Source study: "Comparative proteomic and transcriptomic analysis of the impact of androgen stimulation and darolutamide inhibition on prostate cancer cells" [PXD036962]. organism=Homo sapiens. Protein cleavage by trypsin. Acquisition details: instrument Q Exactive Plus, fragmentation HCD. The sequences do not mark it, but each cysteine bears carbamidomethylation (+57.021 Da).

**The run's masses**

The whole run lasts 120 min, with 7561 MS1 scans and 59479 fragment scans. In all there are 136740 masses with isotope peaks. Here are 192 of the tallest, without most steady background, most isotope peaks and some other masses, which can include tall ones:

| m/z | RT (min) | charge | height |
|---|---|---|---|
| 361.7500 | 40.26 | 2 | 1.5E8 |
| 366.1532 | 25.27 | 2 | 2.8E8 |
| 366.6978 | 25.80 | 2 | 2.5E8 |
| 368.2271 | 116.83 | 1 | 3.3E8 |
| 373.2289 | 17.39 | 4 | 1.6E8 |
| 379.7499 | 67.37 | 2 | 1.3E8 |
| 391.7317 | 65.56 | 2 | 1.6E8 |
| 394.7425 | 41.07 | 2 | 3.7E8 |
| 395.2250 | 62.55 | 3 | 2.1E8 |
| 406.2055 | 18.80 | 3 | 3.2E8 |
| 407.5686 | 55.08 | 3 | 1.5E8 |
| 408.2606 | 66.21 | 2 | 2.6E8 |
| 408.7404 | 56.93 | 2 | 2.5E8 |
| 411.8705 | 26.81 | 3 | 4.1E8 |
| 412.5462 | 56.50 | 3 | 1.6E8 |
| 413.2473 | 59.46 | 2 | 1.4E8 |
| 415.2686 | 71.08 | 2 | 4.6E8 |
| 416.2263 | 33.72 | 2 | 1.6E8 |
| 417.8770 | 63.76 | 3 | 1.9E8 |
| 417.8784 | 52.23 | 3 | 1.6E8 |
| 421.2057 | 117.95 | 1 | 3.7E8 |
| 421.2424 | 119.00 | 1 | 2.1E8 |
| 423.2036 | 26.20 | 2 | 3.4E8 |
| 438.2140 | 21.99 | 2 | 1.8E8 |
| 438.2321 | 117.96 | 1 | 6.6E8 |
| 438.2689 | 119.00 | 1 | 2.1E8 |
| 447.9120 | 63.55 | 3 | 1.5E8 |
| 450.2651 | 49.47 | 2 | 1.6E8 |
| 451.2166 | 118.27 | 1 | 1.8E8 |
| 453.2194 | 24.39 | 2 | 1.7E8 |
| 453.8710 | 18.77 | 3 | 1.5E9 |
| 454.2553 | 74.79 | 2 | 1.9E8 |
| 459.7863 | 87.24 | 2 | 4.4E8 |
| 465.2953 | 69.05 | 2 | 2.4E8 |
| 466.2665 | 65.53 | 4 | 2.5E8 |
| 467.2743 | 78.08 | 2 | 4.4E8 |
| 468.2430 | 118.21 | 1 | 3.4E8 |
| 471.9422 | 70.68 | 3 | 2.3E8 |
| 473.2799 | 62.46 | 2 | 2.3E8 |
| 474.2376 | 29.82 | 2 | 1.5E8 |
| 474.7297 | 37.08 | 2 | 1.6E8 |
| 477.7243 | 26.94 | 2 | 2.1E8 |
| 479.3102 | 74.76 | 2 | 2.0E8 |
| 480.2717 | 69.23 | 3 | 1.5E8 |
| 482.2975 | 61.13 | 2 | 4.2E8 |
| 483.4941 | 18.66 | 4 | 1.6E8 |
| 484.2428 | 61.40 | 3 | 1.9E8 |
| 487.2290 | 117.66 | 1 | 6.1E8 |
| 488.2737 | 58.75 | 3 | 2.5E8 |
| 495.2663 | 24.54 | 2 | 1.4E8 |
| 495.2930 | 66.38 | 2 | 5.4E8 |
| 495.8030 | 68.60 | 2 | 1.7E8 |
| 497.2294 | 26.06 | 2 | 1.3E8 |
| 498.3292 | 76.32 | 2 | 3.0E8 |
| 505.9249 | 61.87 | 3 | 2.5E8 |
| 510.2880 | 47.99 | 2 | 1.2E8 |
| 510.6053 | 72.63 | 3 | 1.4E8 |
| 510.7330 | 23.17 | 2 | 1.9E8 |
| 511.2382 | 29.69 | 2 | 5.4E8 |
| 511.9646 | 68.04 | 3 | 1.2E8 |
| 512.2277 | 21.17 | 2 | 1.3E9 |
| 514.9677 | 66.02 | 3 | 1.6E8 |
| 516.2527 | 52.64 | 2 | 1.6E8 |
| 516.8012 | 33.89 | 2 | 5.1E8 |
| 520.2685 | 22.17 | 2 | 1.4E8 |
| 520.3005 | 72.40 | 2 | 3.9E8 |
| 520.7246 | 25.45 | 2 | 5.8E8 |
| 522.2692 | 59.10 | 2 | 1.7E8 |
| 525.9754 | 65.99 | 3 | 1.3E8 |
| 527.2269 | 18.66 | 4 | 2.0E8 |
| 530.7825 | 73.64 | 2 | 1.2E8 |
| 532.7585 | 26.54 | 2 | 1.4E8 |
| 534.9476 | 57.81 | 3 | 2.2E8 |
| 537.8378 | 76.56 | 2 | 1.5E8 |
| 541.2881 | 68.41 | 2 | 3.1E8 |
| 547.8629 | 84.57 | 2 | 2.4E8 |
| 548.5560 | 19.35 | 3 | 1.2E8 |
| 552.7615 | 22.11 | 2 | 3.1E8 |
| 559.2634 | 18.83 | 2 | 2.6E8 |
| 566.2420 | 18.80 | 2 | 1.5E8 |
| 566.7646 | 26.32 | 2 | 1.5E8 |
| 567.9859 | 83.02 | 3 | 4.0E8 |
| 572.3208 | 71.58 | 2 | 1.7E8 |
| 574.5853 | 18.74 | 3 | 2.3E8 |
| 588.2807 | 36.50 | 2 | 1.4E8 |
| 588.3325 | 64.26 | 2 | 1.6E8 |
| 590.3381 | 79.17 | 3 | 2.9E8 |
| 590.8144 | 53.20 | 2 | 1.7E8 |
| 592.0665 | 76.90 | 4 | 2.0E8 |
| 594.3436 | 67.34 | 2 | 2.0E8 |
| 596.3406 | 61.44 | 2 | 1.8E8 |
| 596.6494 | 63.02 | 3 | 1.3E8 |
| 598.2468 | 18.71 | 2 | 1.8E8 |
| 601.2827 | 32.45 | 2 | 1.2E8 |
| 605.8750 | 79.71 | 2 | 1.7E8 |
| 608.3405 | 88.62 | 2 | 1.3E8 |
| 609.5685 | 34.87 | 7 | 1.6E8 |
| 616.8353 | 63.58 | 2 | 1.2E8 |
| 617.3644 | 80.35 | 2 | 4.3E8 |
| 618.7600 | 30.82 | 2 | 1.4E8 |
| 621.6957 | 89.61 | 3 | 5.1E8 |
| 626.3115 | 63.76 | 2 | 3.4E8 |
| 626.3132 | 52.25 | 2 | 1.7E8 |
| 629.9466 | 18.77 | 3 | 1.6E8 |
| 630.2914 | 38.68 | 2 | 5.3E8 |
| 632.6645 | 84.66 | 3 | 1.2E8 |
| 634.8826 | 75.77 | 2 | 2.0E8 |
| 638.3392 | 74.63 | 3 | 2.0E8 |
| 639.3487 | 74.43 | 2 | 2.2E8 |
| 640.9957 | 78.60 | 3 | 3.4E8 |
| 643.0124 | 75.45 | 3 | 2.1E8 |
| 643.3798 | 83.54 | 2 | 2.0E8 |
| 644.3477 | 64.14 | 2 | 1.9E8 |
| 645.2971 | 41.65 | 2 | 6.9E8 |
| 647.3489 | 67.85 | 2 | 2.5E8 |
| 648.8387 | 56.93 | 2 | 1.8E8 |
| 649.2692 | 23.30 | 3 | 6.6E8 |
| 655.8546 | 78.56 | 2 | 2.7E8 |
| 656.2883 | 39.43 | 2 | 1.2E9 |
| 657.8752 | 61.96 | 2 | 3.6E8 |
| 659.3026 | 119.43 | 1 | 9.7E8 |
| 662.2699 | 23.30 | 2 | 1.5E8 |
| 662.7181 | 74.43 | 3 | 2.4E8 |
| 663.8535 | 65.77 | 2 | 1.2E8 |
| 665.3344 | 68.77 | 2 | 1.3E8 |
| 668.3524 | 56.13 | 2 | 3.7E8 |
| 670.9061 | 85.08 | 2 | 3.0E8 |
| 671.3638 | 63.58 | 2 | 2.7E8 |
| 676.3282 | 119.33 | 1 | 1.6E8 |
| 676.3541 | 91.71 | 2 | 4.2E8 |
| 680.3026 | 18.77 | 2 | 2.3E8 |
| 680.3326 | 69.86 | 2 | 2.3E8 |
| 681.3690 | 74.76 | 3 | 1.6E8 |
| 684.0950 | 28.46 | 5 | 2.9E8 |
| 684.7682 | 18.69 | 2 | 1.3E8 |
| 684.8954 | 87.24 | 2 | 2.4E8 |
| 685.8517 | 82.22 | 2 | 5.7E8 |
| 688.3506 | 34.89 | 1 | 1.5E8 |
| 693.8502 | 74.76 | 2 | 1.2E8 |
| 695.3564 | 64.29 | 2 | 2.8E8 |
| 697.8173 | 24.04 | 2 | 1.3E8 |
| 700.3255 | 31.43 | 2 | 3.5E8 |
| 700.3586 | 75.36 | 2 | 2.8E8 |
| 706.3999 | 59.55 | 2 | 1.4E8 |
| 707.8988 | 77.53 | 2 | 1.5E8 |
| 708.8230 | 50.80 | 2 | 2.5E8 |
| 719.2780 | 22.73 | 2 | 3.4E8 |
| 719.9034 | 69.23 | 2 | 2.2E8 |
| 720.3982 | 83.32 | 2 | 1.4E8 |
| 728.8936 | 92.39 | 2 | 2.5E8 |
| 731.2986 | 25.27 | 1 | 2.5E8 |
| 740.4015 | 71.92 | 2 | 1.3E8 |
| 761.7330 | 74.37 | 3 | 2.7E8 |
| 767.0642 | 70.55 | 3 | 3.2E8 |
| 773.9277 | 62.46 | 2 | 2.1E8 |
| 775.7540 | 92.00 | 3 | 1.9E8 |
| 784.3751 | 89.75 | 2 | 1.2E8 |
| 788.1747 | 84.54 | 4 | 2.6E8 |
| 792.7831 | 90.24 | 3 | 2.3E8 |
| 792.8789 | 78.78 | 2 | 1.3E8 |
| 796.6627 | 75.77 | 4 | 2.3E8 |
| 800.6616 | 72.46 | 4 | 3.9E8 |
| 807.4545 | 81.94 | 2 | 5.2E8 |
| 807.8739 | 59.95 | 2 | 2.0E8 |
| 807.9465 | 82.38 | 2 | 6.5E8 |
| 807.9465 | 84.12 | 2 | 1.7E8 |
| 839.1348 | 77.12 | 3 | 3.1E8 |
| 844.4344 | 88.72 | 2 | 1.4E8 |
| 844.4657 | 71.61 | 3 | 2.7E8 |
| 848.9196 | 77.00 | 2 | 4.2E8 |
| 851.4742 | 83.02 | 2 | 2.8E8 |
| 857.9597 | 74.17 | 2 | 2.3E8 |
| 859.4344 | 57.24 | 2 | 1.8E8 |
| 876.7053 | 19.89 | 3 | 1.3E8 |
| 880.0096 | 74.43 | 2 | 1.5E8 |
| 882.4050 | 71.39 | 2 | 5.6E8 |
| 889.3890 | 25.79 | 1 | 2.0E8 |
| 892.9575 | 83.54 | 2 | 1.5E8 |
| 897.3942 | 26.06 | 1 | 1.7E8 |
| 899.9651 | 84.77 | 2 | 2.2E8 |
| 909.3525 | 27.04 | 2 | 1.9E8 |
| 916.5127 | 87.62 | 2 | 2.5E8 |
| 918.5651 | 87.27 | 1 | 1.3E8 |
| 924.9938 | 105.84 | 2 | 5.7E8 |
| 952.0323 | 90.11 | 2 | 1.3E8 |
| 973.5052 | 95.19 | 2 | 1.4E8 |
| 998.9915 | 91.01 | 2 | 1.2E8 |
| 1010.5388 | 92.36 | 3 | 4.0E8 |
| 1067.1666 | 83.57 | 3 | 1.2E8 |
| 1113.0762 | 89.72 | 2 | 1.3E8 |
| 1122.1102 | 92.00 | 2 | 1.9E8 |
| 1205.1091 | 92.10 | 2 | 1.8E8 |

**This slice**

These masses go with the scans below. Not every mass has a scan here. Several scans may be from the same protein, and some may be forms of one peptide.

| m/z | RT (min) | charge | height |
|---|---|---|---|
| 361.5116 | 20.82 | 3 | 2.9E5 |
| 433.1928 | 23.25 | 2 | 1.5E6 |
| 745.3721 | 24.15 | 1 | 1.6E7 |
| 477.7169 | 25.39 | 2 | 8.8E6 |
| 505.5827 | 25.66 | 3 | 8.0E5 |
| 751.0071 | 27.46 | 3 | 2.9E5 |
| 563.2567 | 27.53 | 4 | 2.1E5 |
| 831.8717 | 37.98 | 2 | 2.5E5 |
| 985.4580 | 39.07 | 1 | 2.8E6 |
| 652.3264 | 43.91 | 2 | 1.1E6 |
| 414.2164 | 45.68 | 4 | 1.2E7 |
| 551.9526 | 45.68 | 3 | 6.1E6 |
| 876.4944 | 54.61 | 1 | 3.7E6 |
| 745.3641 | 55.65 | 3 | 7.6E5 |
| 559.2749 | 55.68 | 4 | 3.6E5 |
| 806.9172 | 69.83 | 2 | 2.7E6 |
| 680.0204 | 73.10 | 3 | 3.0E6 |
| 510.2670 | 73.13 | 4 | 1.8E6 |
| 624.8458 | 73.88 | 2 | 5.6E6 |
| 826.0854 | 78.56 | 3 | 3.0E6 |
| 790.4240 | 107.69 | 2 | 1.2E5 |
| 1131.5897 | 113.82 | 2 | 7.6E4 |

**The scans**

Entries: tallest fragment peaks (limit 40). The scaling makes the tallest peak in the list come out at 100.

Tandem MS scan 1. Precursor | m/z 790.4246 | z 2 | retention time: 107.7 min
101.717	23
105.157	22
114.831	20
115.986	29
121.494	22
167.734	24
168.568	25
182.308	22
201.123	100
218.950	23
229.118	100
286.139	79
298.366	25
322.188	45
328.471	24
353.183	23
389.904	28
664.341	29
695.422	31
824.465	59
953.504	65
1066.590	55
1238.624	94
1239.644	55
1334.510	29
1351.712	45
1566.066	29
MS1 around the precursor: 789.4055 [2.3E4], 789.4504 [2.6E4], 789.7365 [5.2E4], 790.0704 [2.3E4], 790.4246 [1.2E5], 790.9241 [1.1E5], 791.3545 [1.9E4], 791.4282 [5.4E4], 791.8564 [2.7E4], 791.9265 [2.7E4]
Best candidate: EVLGDLEEFLIFR (prob. 99%)
Fragment annotation: a2+ 201.123; b2+ 229.118; internal LGD 286.139; y2+ 322.188; y5+ 695.422; y6+ 824.465; y7+ 953.504; y8+ 1066.590; y10+ 1238.624; y11+ 1351.712

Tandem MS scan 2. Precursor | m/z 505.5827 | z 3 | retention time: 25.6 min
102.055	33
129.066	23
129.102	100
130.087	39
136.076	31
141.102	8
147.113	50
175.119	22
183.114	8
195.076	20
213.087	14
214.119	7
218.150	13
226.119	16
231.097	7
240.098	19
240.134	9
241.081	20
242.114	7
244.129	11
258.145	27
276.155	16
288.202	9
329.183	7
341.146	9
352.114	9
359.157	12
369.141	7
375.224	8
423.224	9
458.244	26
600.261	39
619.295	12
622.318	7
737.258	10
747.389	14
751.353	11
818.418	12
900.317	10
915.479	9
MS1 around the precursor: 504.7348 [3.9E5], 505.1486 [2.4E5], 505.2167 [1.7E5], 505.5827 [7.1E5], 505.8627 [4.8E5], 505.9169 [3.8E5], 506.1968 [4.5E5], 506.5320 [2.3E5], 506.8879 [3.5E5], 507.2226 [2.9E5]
Best candidate: [Formyl]-NVDKDPAKEDVEK (prob. 85%); another sequence or form (prob. 15%)
Fragment annotation: imm. E 102.055; y1-H2O+ 129.102; y1-NH3+ 130.087; y1+ 147.113; a2+ 214.119; b2+ 242.114; y2-H2O+ 258.145; y2+ 276.155; internal AKE 329.183; internal DKD 359.157; y3+ 375.224; y8++ 458.244; b5+ 600.261; y5+ 619.295; y6+ 747.389; y7+ 818.418; y8+ 915.479

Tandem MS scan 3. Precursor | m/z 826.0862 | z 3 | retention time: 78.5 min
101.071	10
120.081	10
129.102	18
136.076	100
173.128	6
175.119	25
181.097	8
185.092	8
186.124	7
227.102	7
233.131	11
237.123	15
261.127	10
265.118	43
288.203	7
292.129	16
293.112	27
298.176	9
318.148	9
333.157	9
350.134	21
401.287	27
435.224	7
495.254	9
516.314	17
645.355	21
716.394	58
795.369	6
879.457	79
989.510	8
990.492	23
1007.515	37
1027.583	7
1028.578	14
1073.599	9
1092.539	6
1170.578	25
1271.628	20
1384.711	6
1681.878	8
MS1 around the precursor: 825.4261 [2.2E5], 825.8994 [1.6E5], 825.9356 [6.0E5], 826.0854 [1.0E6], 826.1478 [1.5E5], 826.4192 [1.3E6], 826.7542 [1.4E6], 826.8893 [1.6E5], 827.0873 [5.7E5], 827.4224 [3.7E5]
Best candidate: YEGLM[Oxidation]GKPSILTYQYAEDLIR (prob. 99%)
Fragment annotation: imm. Q 101.071; imm. Y 136.076; y1+ 175.119; internal PS 185.092; internal GK 186.124; internal LM[Oxidation]-CO 233.131; internal LM[Oxidation] 261.127; a2+ 265.118; y2+ 288.203; internal YQ 292.129; b2+ 293.112; internal PSI 298.176; internal GLM[Oxidation] 318.148; internal M[Oxidation]GK 333.157; b3+ 350.134; y3+ 401.287; y8-H2O++ 495.254; y4+ 516.314; y5+ 645.355; y6+ 716.394; b7+ 795.369; y7+ 879.457; y8-H2O+ 989.510; y8-NH3+ 990.492; y8+ 1007.515; b10+ 1092.539; y9+ 1170.578; y10+ 1271.628; y11+ 1384.711; y14+ 1681.878

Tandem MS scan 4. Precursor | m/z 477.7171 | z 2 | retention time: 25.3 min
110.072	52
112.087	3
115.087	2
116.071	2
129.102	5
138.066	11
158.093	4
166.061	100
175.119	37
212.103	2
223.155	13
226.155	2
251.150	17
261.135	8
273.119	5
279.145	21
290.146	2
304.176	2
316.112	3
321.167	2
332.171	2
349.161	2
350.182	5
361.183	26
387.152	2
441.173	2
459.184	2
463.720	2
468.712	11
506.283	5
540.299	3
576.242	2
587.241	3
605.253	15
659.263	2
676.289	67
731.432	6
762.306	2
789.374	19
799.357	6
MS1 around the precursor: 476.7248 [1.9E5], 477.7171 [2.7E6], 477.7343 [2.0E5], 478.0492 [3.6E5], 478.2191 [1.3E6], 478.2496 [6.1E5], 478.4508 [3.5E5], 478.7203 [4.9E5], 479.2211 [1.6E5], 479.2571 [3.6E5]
Best candidate: [Formyl]-HIAEDADR (prob. 90%)
Fragment annotation: imm. H 110.072; imm. R-NH3 112.087; a1+ 138.066; y1-NH3+ 158.093; b1+ 166.061; y1+ 175.119; a2+ 251.150; b2-H2O+ 261.135; y2-NH3+ 273.119; b2+ 279.145; y2+ 290.146; internal AED 316.112; b3-H2O+ 332.171; b3+ 350.182; y3+ 361.183; internal AEDA 387.152; y4-NH3+ 459.184; p-H2O++ 468.712; b5-H2O+ 576.242; y5-H2O+ 587.241; y5+ 605.253; y6-NH3+ 659.263; y6+ 676.289; b7-H2O+ 762.306; y7+ 789.374

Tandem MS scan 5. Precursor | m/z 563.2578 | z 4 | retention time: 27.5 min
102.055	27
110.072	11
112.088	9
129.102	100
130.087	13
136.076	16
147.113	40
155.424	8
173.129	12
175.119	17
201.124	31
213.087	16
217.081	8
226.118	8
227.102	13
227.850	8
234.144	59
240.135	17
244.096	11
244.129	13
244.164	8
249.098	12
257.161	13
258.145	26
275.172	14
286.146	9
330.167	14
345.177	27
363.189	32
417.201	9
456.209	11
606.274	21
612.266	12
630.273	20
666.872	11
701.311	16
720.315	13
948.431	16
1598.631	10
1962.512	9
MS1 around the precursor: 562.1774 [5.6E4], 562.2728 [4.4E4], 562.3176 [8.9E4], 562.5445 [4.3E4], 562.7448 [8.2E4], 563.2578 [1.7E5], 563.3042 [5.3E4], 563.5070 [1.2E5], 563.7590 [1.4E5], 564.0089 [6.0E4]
Best candidate: KDPDSSATNEEKDLNSEDQK (prob. 99%)
Fragment annotation: imm. E 102.055; y1-H2O+ 129.102; y1-NH3+ 130.087; y1+ 147.113; b2-H2O+ 226.118; b2-NH3+ 227.102; b2+ 244.129; y2-H2O+ 257.161; y2-NH3+ 258.145; y2+ 275.172; y7++ 417.201; b4+ 456.209; y5+ 606.274; b6-H2O+ 612.266; b6+ 630.273; b7+ 701.311; y6+ 720.315; y8+ 948.431

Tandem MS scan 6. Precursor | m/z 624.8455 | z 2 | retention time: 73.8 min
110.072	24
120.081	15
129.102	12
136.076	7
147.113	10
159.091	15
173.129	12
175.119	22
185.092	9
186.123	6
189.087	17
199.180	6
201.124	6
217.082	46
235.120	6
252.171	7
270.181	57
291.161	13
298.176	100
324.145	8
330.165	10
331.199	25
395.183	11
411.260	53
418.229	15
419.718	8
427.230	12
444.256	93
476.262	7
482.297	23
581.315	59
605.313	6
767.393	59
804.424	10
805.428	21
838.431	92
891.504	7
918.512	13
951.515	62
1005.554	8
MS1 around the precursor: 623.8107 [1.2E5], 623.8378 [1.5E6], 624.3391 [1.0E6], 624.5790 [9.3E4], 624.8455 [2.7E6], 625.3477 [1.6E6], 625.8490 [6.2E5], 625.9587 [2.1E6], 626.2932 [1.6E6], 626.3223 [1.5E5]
Best candidate: [Formyl]-VGIIAWHPTAR (prob. 90%)
Fragment annotation: imm. H 110.072; imm. W 159.091; y1+ 175.119; b2+ 185.092; internal HP 235.120; a3+ 270.181; y5++ 291.161; b3+ 298.176; internal WH 324.145; internal AWH 395.183; b4+ 411.260; y7++ 419.718; y4-NH3+ 427.230; y4+ 444.256; y8++ 476.262; b5+ 482.297; y5+ 581.315; y6+ 767.393; b7+ 805.428; y7+ 838.431; y8+ 951.515

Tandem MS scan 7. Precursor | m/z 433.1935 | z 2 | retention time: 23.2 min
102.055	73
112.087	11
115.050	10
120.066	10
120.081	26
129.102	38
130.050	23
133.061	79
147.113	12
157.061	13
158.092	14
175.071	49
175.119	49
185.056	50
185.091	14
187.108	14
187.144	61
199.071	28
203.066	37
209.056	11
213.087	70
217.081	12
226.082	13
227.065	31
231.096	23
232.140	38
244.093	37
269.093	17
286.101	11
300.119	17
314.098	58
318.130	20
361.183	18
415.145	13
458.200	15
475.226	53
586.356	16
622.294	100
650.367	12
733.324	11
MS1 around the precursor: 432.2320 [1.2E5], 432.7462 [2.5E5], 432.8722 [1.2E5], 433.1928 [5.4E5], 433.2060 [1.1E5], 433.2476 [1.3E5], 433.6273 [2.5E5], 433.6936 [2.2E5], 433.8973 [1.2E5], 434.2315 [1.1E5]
Best candidate: DQFNEGR (prob. 99%)
Fragment annotation: imm. E 102.055; imm. R-NH3 112.087; imm. F 120.081; y1-NH3+ 158.092; y1+ 175.119; b2-H2O+ 226.082; b2-NH3+ 227.065; y2+ 232.140; b2+ 244.093; y3+ 361.183; y4-NH3+ 458.200; y4+ 475.226; y5+ 622.294; y6-NH3+ 733.324

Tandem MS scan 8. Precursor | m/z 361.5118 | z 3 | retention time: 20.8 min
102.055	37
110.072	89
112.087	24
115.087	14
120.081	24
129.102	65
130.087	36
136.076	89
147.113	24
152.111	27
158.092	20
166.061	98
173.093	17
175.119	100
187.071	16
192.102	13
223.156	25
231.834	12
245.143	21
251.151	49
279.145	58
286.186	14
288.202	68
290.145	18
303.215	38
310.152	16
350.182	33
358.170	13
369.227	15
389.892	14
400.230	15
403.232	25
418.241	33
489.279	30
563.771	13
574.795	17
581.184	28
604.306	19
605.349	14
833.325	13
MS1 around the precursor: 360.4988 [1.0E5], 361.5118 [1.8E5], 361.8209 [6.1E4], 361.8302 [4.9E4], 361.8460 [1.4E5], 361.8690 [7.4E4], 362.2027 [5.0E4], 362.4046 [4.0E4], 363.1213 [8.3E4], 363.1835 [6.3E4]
Compared with scan 4, this peptide measures about 128.09 Da heavier. Shared peaks include that scan's b1+, b2+ and b3+. Moved by the same mass: that scan's y1+ to 303.215 (y2+ here), y2+ to 418.241 (y3+ here), y3+ to 489.279 (y4+ here).
Best candidate: [Formyl]-HIAEDADRK (prob. 85%); another sequence or form (prob. 15%)
Fragment annotation: imm. E 102.055; imm. H 110.072; imm. R-NH3 112.087; y1-H2O+ 129.102; y1-NH3+ 130.087; y1+ 147.113; y2++ 152.111; b1+ 166.061; internal DA 187.071; y4++ 245.143; a2+ 251.151; b2+ 279.145; y2-NH3+ 286.186; y2+ 303.215; b3+ 350.182; y6-H2O++ 358.170; y3-H2O+ 400.230; y3+ 418.241; y4+ 489.279; y5+ 604.306

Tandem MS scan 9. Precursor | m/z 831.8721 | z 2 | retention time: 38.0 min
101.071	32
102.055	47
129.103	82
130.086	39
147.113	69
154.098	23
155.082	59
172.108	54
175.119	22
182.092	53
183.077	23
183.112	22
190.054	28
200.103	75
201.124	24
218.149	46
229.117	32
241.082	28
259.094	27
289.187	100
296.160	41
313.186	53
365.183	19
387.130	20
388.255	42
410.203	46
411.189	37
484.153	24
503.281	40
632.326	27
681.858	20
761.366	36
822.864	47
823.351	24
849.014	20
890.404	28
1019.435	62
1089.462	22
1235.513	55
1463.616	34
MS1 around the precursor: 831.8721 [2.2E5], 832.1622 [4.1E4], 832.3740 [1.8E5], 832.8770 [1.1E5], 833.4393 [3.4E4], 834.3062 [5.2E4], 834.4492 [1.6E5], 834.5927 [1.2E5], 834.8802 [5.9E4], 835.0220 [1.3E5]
Best candidate: QALDSEEEEEDVAAK (prob. 99%)
Fragment annotation: a1+ 101.071; imm. E 102.055; y1-H2O+ 129.103; y1-NH3+ 130.086; y1+ 147.113; a2+ 172.108; b2-H2O+ 182.092; b2-NH3+ 183.077; b2+ 200.103; y2-NH3+ 201.124; y2+ 218.149; internal LD 229.117; internal EE-H2O 241.082; internal EE 259.094; y3+ 289.187; b3-NH3+ 296.160; b3+ 313.186; y4+ 388.255; b4-H2O+ 410.203; b4-NH3+ 411.189; y5+ 503.281; y6+ 632.326; y7+ 761.366; p-H2O++ 822.864; p-NH3++ 823.351; y8+ 890.404; y9+ 1019.435; y11+ 1235.513; y13+ 1463.616

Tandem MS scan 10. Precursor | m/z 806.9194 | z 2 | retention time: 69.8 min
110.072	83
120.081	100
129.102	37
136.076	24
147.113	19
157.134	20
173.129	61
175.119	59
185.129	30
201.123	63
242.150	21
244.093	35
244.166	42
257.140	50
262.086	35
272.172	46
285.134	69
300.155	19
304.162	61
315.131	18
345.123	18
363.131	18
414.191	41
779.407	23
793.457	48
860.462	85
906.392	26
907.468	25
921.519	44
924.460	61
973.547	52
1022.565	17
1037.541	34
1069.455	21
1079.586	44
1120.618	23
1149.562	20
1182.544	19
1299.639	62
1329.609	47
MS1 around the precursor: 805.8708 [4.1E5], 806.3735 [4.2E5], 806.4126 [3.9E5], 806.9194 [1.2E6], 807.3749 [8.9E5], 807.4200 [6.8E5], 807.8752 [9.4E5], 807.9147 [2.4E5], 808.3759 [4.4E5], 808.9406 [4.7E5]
Best candidate: SIIGM[Dioxidation]GTGAGAYILTR (prob. 40%); another sequence or form (prob. 60%)
Fragment annotation: imm. Y 136.076; a2+ 173.129; y1+ 175.119; b2+ 201.123; y7+ 793.457; y9+ 921.519; y10+ 1022.565; y11+ 1079.586; y13+ 1299.639

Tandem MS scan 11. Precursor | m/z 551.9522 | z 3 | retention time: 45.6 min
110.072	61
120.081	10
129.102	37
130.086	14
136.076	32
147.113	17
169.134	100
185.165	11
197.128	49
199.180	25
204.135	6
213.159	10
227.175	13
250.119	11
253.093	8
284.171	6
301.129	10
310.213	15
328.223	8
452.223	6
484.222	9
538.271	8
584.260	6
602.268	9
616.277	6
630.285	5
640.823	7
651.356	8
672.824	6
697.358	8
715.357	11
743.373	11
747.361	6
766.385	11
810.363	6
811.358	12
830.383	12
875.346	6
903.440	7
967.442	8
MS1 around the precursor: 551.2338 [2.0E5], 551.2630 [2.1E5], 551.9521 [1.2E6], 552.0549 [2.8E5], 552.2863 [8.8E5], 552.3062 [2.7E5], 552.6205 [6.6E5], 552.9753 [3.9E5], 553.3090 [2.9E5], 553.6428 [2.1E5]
Best candidate: PVILTYHDIGM[Oxidation]NHK (prob. 99%)
Fragment annotation: imm. H 110.072; y1-H2O+ 129.102; y1-NH3+ 130.086; imm. Y 136.076; y1+ 147.113; a2+ 169.134; internal VI-CO 185.165; b2+ 197.128; internal IL-CO 199.180; internal VI 213.159; internal IL 227.175; internal HD 253.093; y2+ 284.171; internal YH 301.129; b3+ 310.213; internal ILT 328.223; y8-CH4SO++ 452.223; y8++ 484.222; y5-CH4SO+ 538.271; y5+ 602.268; y10++ 616.277; y11-CH4SO++ 640.823; y6-CH4SO+ 651.356; y11++ 672.824; y6+ 715.357; y7-CH4SO+ 766.385; y7+ 830.383; y8-CH4SO+ 903.440; y8+ 967.442

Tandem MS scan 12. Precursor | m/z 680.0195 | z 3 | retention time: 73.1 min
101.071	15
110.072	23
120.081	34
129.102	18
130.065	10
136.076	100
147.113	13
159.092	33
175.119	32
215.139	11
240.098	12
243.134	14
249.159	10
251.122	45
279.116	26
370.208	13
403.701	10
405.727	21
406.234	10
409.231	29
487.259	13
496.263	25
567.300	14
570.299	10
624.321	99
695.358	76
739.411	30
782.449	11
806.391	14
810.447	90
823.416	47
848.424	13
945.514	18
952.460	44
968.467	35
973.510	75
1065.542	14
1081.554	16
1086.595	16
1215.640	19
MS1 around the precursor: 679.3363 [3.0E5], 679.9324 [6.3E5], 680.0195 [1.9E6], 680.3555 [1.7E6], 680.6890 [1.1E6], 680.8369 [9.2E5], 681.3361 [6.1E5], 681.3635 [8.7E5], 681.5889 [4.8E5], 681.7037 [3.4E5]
Best candidate: GRPDSLLAYLEQAGASPHR (prob. 99%)
Fragment annotation: imm. Q 101.071; imm. H 110.072; imm. Y 136.076; y1+ 175.119; internal LE-CO 215.139; internal LE 243.134; b7++ 370.208; y8-NH3++ 403.701; b8++ 405.727; y3+ 409.231; b9++ 487.259; y4+ 496.263; y5+ 567.300; y6+ 624.321; y7+ 695.358; b7+ 739.411; a8+ 782.449; y8-NH3+ 806.391; b8+ 810.447; y8+ 823.416; a9+ 945.514; y9+ 952.460; b9+ 973.510; y10+ 1065.542; b10+ 1086.595; b11+ 1215.640

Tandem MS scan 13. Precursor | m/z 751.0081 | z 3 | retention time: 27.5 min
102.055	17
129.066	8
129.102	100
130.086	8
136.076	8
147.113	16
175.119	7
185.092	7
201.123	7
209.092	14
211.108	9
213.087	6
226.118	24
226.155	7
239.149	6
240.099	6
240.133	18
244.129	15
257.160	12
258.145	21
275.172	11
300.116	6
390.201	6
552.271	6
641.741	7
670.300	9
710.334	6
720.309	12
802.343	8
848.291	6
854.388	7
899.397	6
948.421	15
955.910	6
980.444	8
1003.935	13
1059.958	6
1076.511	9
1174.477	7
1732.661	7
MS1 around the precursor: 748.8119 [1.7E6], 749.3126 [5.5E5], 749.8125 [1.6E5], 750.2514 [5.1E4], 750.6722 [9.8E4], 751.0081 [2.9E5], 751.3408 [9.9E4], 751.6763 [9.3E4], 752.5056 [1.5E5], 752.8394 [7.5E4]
Best candidate: KDPDSSATNEEKDLNSEDQK isolated at M+1 (prob. 90%)
Fragment annotation: imm. E 102.055; y1-H2O+ 129.102; y1-NH3+ 130.086; y1+ 147.113; b2-H2O+ 226.118; b2+ 244.129; y2-H2O+ 257.160; y2-NH3+ 258.145; y2+ 275.172; internal PDS 300.116; y3+ 390.201; y6+ 720.309; b8+ 802.343; y15++ 854.388; y8+ 948.421; y18++ 1003.935; y9+ 1076.511; b11+ 1174.477

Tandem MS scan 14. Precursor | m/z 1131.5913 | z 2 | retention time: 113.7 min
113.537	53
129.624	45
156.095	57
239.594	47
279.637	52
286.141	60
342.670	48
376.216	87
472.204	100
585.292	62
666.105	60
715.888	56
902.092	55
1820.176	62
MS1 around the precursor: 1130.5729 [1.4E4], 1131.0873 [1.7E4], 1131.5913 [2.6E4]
Best candidate: DLGADIILDM[Oxidation]ATLTGAQGIATGK isolated at M+1 (prob. 60%); another sequence or form (prob. 40%)
Fragment annotation: b3+ 286.141; y4+ 376.216; b5+ 472.204; b6+ 585.292

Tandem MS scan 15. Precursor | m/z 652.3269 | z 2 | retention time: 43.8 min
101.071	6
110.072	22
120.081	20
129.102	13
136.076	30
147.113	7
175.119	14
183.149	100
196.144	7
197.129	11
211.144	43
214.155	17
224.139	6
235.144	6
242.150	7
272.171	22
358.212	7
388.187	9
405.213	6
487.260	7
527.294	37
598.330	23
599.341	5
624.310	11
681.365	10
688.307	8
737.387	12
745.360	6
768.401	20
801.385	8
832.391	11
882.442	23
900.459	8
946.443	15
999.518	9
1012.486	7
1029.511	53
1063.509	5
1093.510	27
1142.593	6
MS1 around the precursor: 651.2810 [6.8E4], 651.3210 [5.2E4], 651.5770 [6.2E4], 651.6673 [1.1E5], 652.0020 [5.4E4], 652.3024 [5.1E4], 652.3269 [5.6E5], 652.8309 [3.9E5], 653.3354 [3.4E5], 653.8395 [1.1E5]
Best candidate: PIFNSM[Oxidation]APASPR (prob. 99%)
Fragment annotation: imm. F 120.081; y1+ 175.119; a2+ 183.149; b2+ 211.144; y2+ 272.171; b3+ 358.212; y5+ 527.294; y6+ 598.330; y7-CH4SO+ 681.365; b6-H2O+ 688.307; y7+ 745.360; y8-CH4SO+ 768.401; y8+ 832.391; y9-CH4SO+ 882.442; y9+ 946.443; y10-CH4SO+ 1029.511; y10+ 1093.510; y11-CH4SO+ 1142.593

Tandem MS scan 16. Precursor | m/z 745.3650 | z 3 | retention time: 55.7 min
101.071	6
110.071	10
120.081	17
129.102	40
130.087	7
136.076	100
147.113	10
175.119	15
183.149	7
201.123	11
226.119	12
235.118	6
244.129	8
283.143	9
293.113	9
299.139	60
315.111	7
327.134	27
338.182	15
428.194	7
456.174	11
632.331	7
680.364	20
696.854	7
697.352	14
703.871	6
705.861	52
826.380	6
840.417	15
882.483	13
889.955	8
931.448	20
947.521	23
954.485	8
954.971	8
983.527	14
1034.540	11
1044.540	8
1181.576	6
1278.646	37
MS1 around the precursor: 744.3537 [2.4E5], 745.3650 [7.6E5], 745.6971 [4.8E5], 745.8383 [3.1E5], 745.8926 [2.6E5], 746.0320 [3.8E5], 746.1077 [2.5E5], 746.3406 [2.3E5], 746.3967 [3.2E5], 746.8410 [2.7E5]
Best candidate: YYEVSADKPHLSYLTEYR (prob. 99%)
Fragment annotation: imm. H 110.071; imm. Y 136.076; y1+ 175.119; internal LS 201.123; internal PH 235.118; internal DK 244.129; internal YE 293.113; a2+ 299.139; b2+ 327.134; y2+ 338.182; b3+ 456.174; y11++ 703.871; y14++ 840.417; y15++ 889.955; y7+ 931.448; y16++ 954.485; y8+ 1044.540; y9+ 1181.576; y10+ 1278.646

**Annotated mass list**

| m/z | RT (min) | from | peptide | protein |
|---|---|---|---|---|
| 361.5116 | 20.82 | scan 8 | [Formyl]-HIAEDADRK | TPM1 |
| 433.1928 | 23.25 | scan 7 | DQFNEGR | ABCA3 |
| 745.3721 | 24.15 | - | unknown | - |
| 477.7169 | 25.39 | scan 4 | [Formyl]-HIAEDADR | TPM1 |
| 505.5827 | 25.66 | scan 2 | [Formyl]-NVDKDPAKEDVEK | SMARCA2 |
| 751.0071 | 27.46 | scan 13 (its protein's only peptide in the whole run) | KDPDSSATNEEKDLNSEDQK isolated at M+1 | AGGF1 (rests on one peptide) |
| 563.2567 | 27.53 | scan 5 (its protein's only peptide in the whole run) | KDPDSSATNEEKDLNSEDQK | AGGF1 (rests on one peptide) |
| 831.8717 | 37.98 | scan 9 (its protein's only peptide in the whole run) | QALDSEEEEEDVAAK | RETREG2 (rests on one peptide) |
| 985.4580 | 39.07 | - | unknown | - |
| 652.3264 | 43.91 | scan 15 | PIFNSM[Oxidation]APASPR | CORO2A |
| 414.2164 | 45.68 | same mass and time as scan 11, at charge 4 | PVILTYHDIGM[Oxidation]NHK | NDRG1 |
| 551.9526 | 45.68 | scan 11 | PVILTYHDIGM[Oxidation]NHK | NDRG1 |
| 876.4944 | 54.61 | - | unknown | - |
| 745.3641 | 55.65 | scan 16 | YYEVSADKPHLSYLTEYR | CORO2A |
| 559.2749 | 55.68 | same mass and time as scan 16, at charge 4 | YYEVSADKPHLSYLTEYR | CORO2A |
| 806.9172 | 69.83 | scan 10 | SIIGM[Dioxidation]GTGAGAYILTR (only a guess) | NDRG1, if the peptide is right |
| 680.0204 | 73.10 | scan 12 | GRPDSLLAYLEQAGASPHR | VPS18 |
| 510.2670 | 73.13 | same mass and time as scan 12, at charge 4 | GRPDSLLAYLEQAGASPHR | VPS18 |
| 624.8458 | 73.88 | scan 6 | [Formyl]-VGIIAWHPTAR | CORO1B |
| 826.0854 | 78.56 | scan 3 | YEGLM[Oxidation]GKPSILTYQYAEDLIR | HDHD5 |
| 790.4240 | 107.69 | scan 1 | EVLGDLEEFLIFR | ABCA3 |
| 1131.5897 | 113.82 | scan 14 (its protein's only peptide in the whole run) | DLGADIILDM[Oxidation]ATLTGAQGIATGK isolated at M+1 (uncertain) | NPEPL1, if the peptide is right (rests on one peptide) |

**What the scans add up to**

- Scans 1 and 7: 2 peptides of Phospholipid-transporting ATPase ABCA3 (ABCA3, Q99758). These scans cover residues 999-1011 and 1089-1095 of its 1704 residues.
- Scans 4 and 8: 2 peptides of Tropomyosin alpha-1 chain (TPM1, P09493). These scans cover residues 153-161 of its 284 residues.
- Scans 15 and 16: 2 peptides of Coronin-2A (CORO2A, Q92828). These scans cover residues 297-314 and 414-425 of its 525 residues.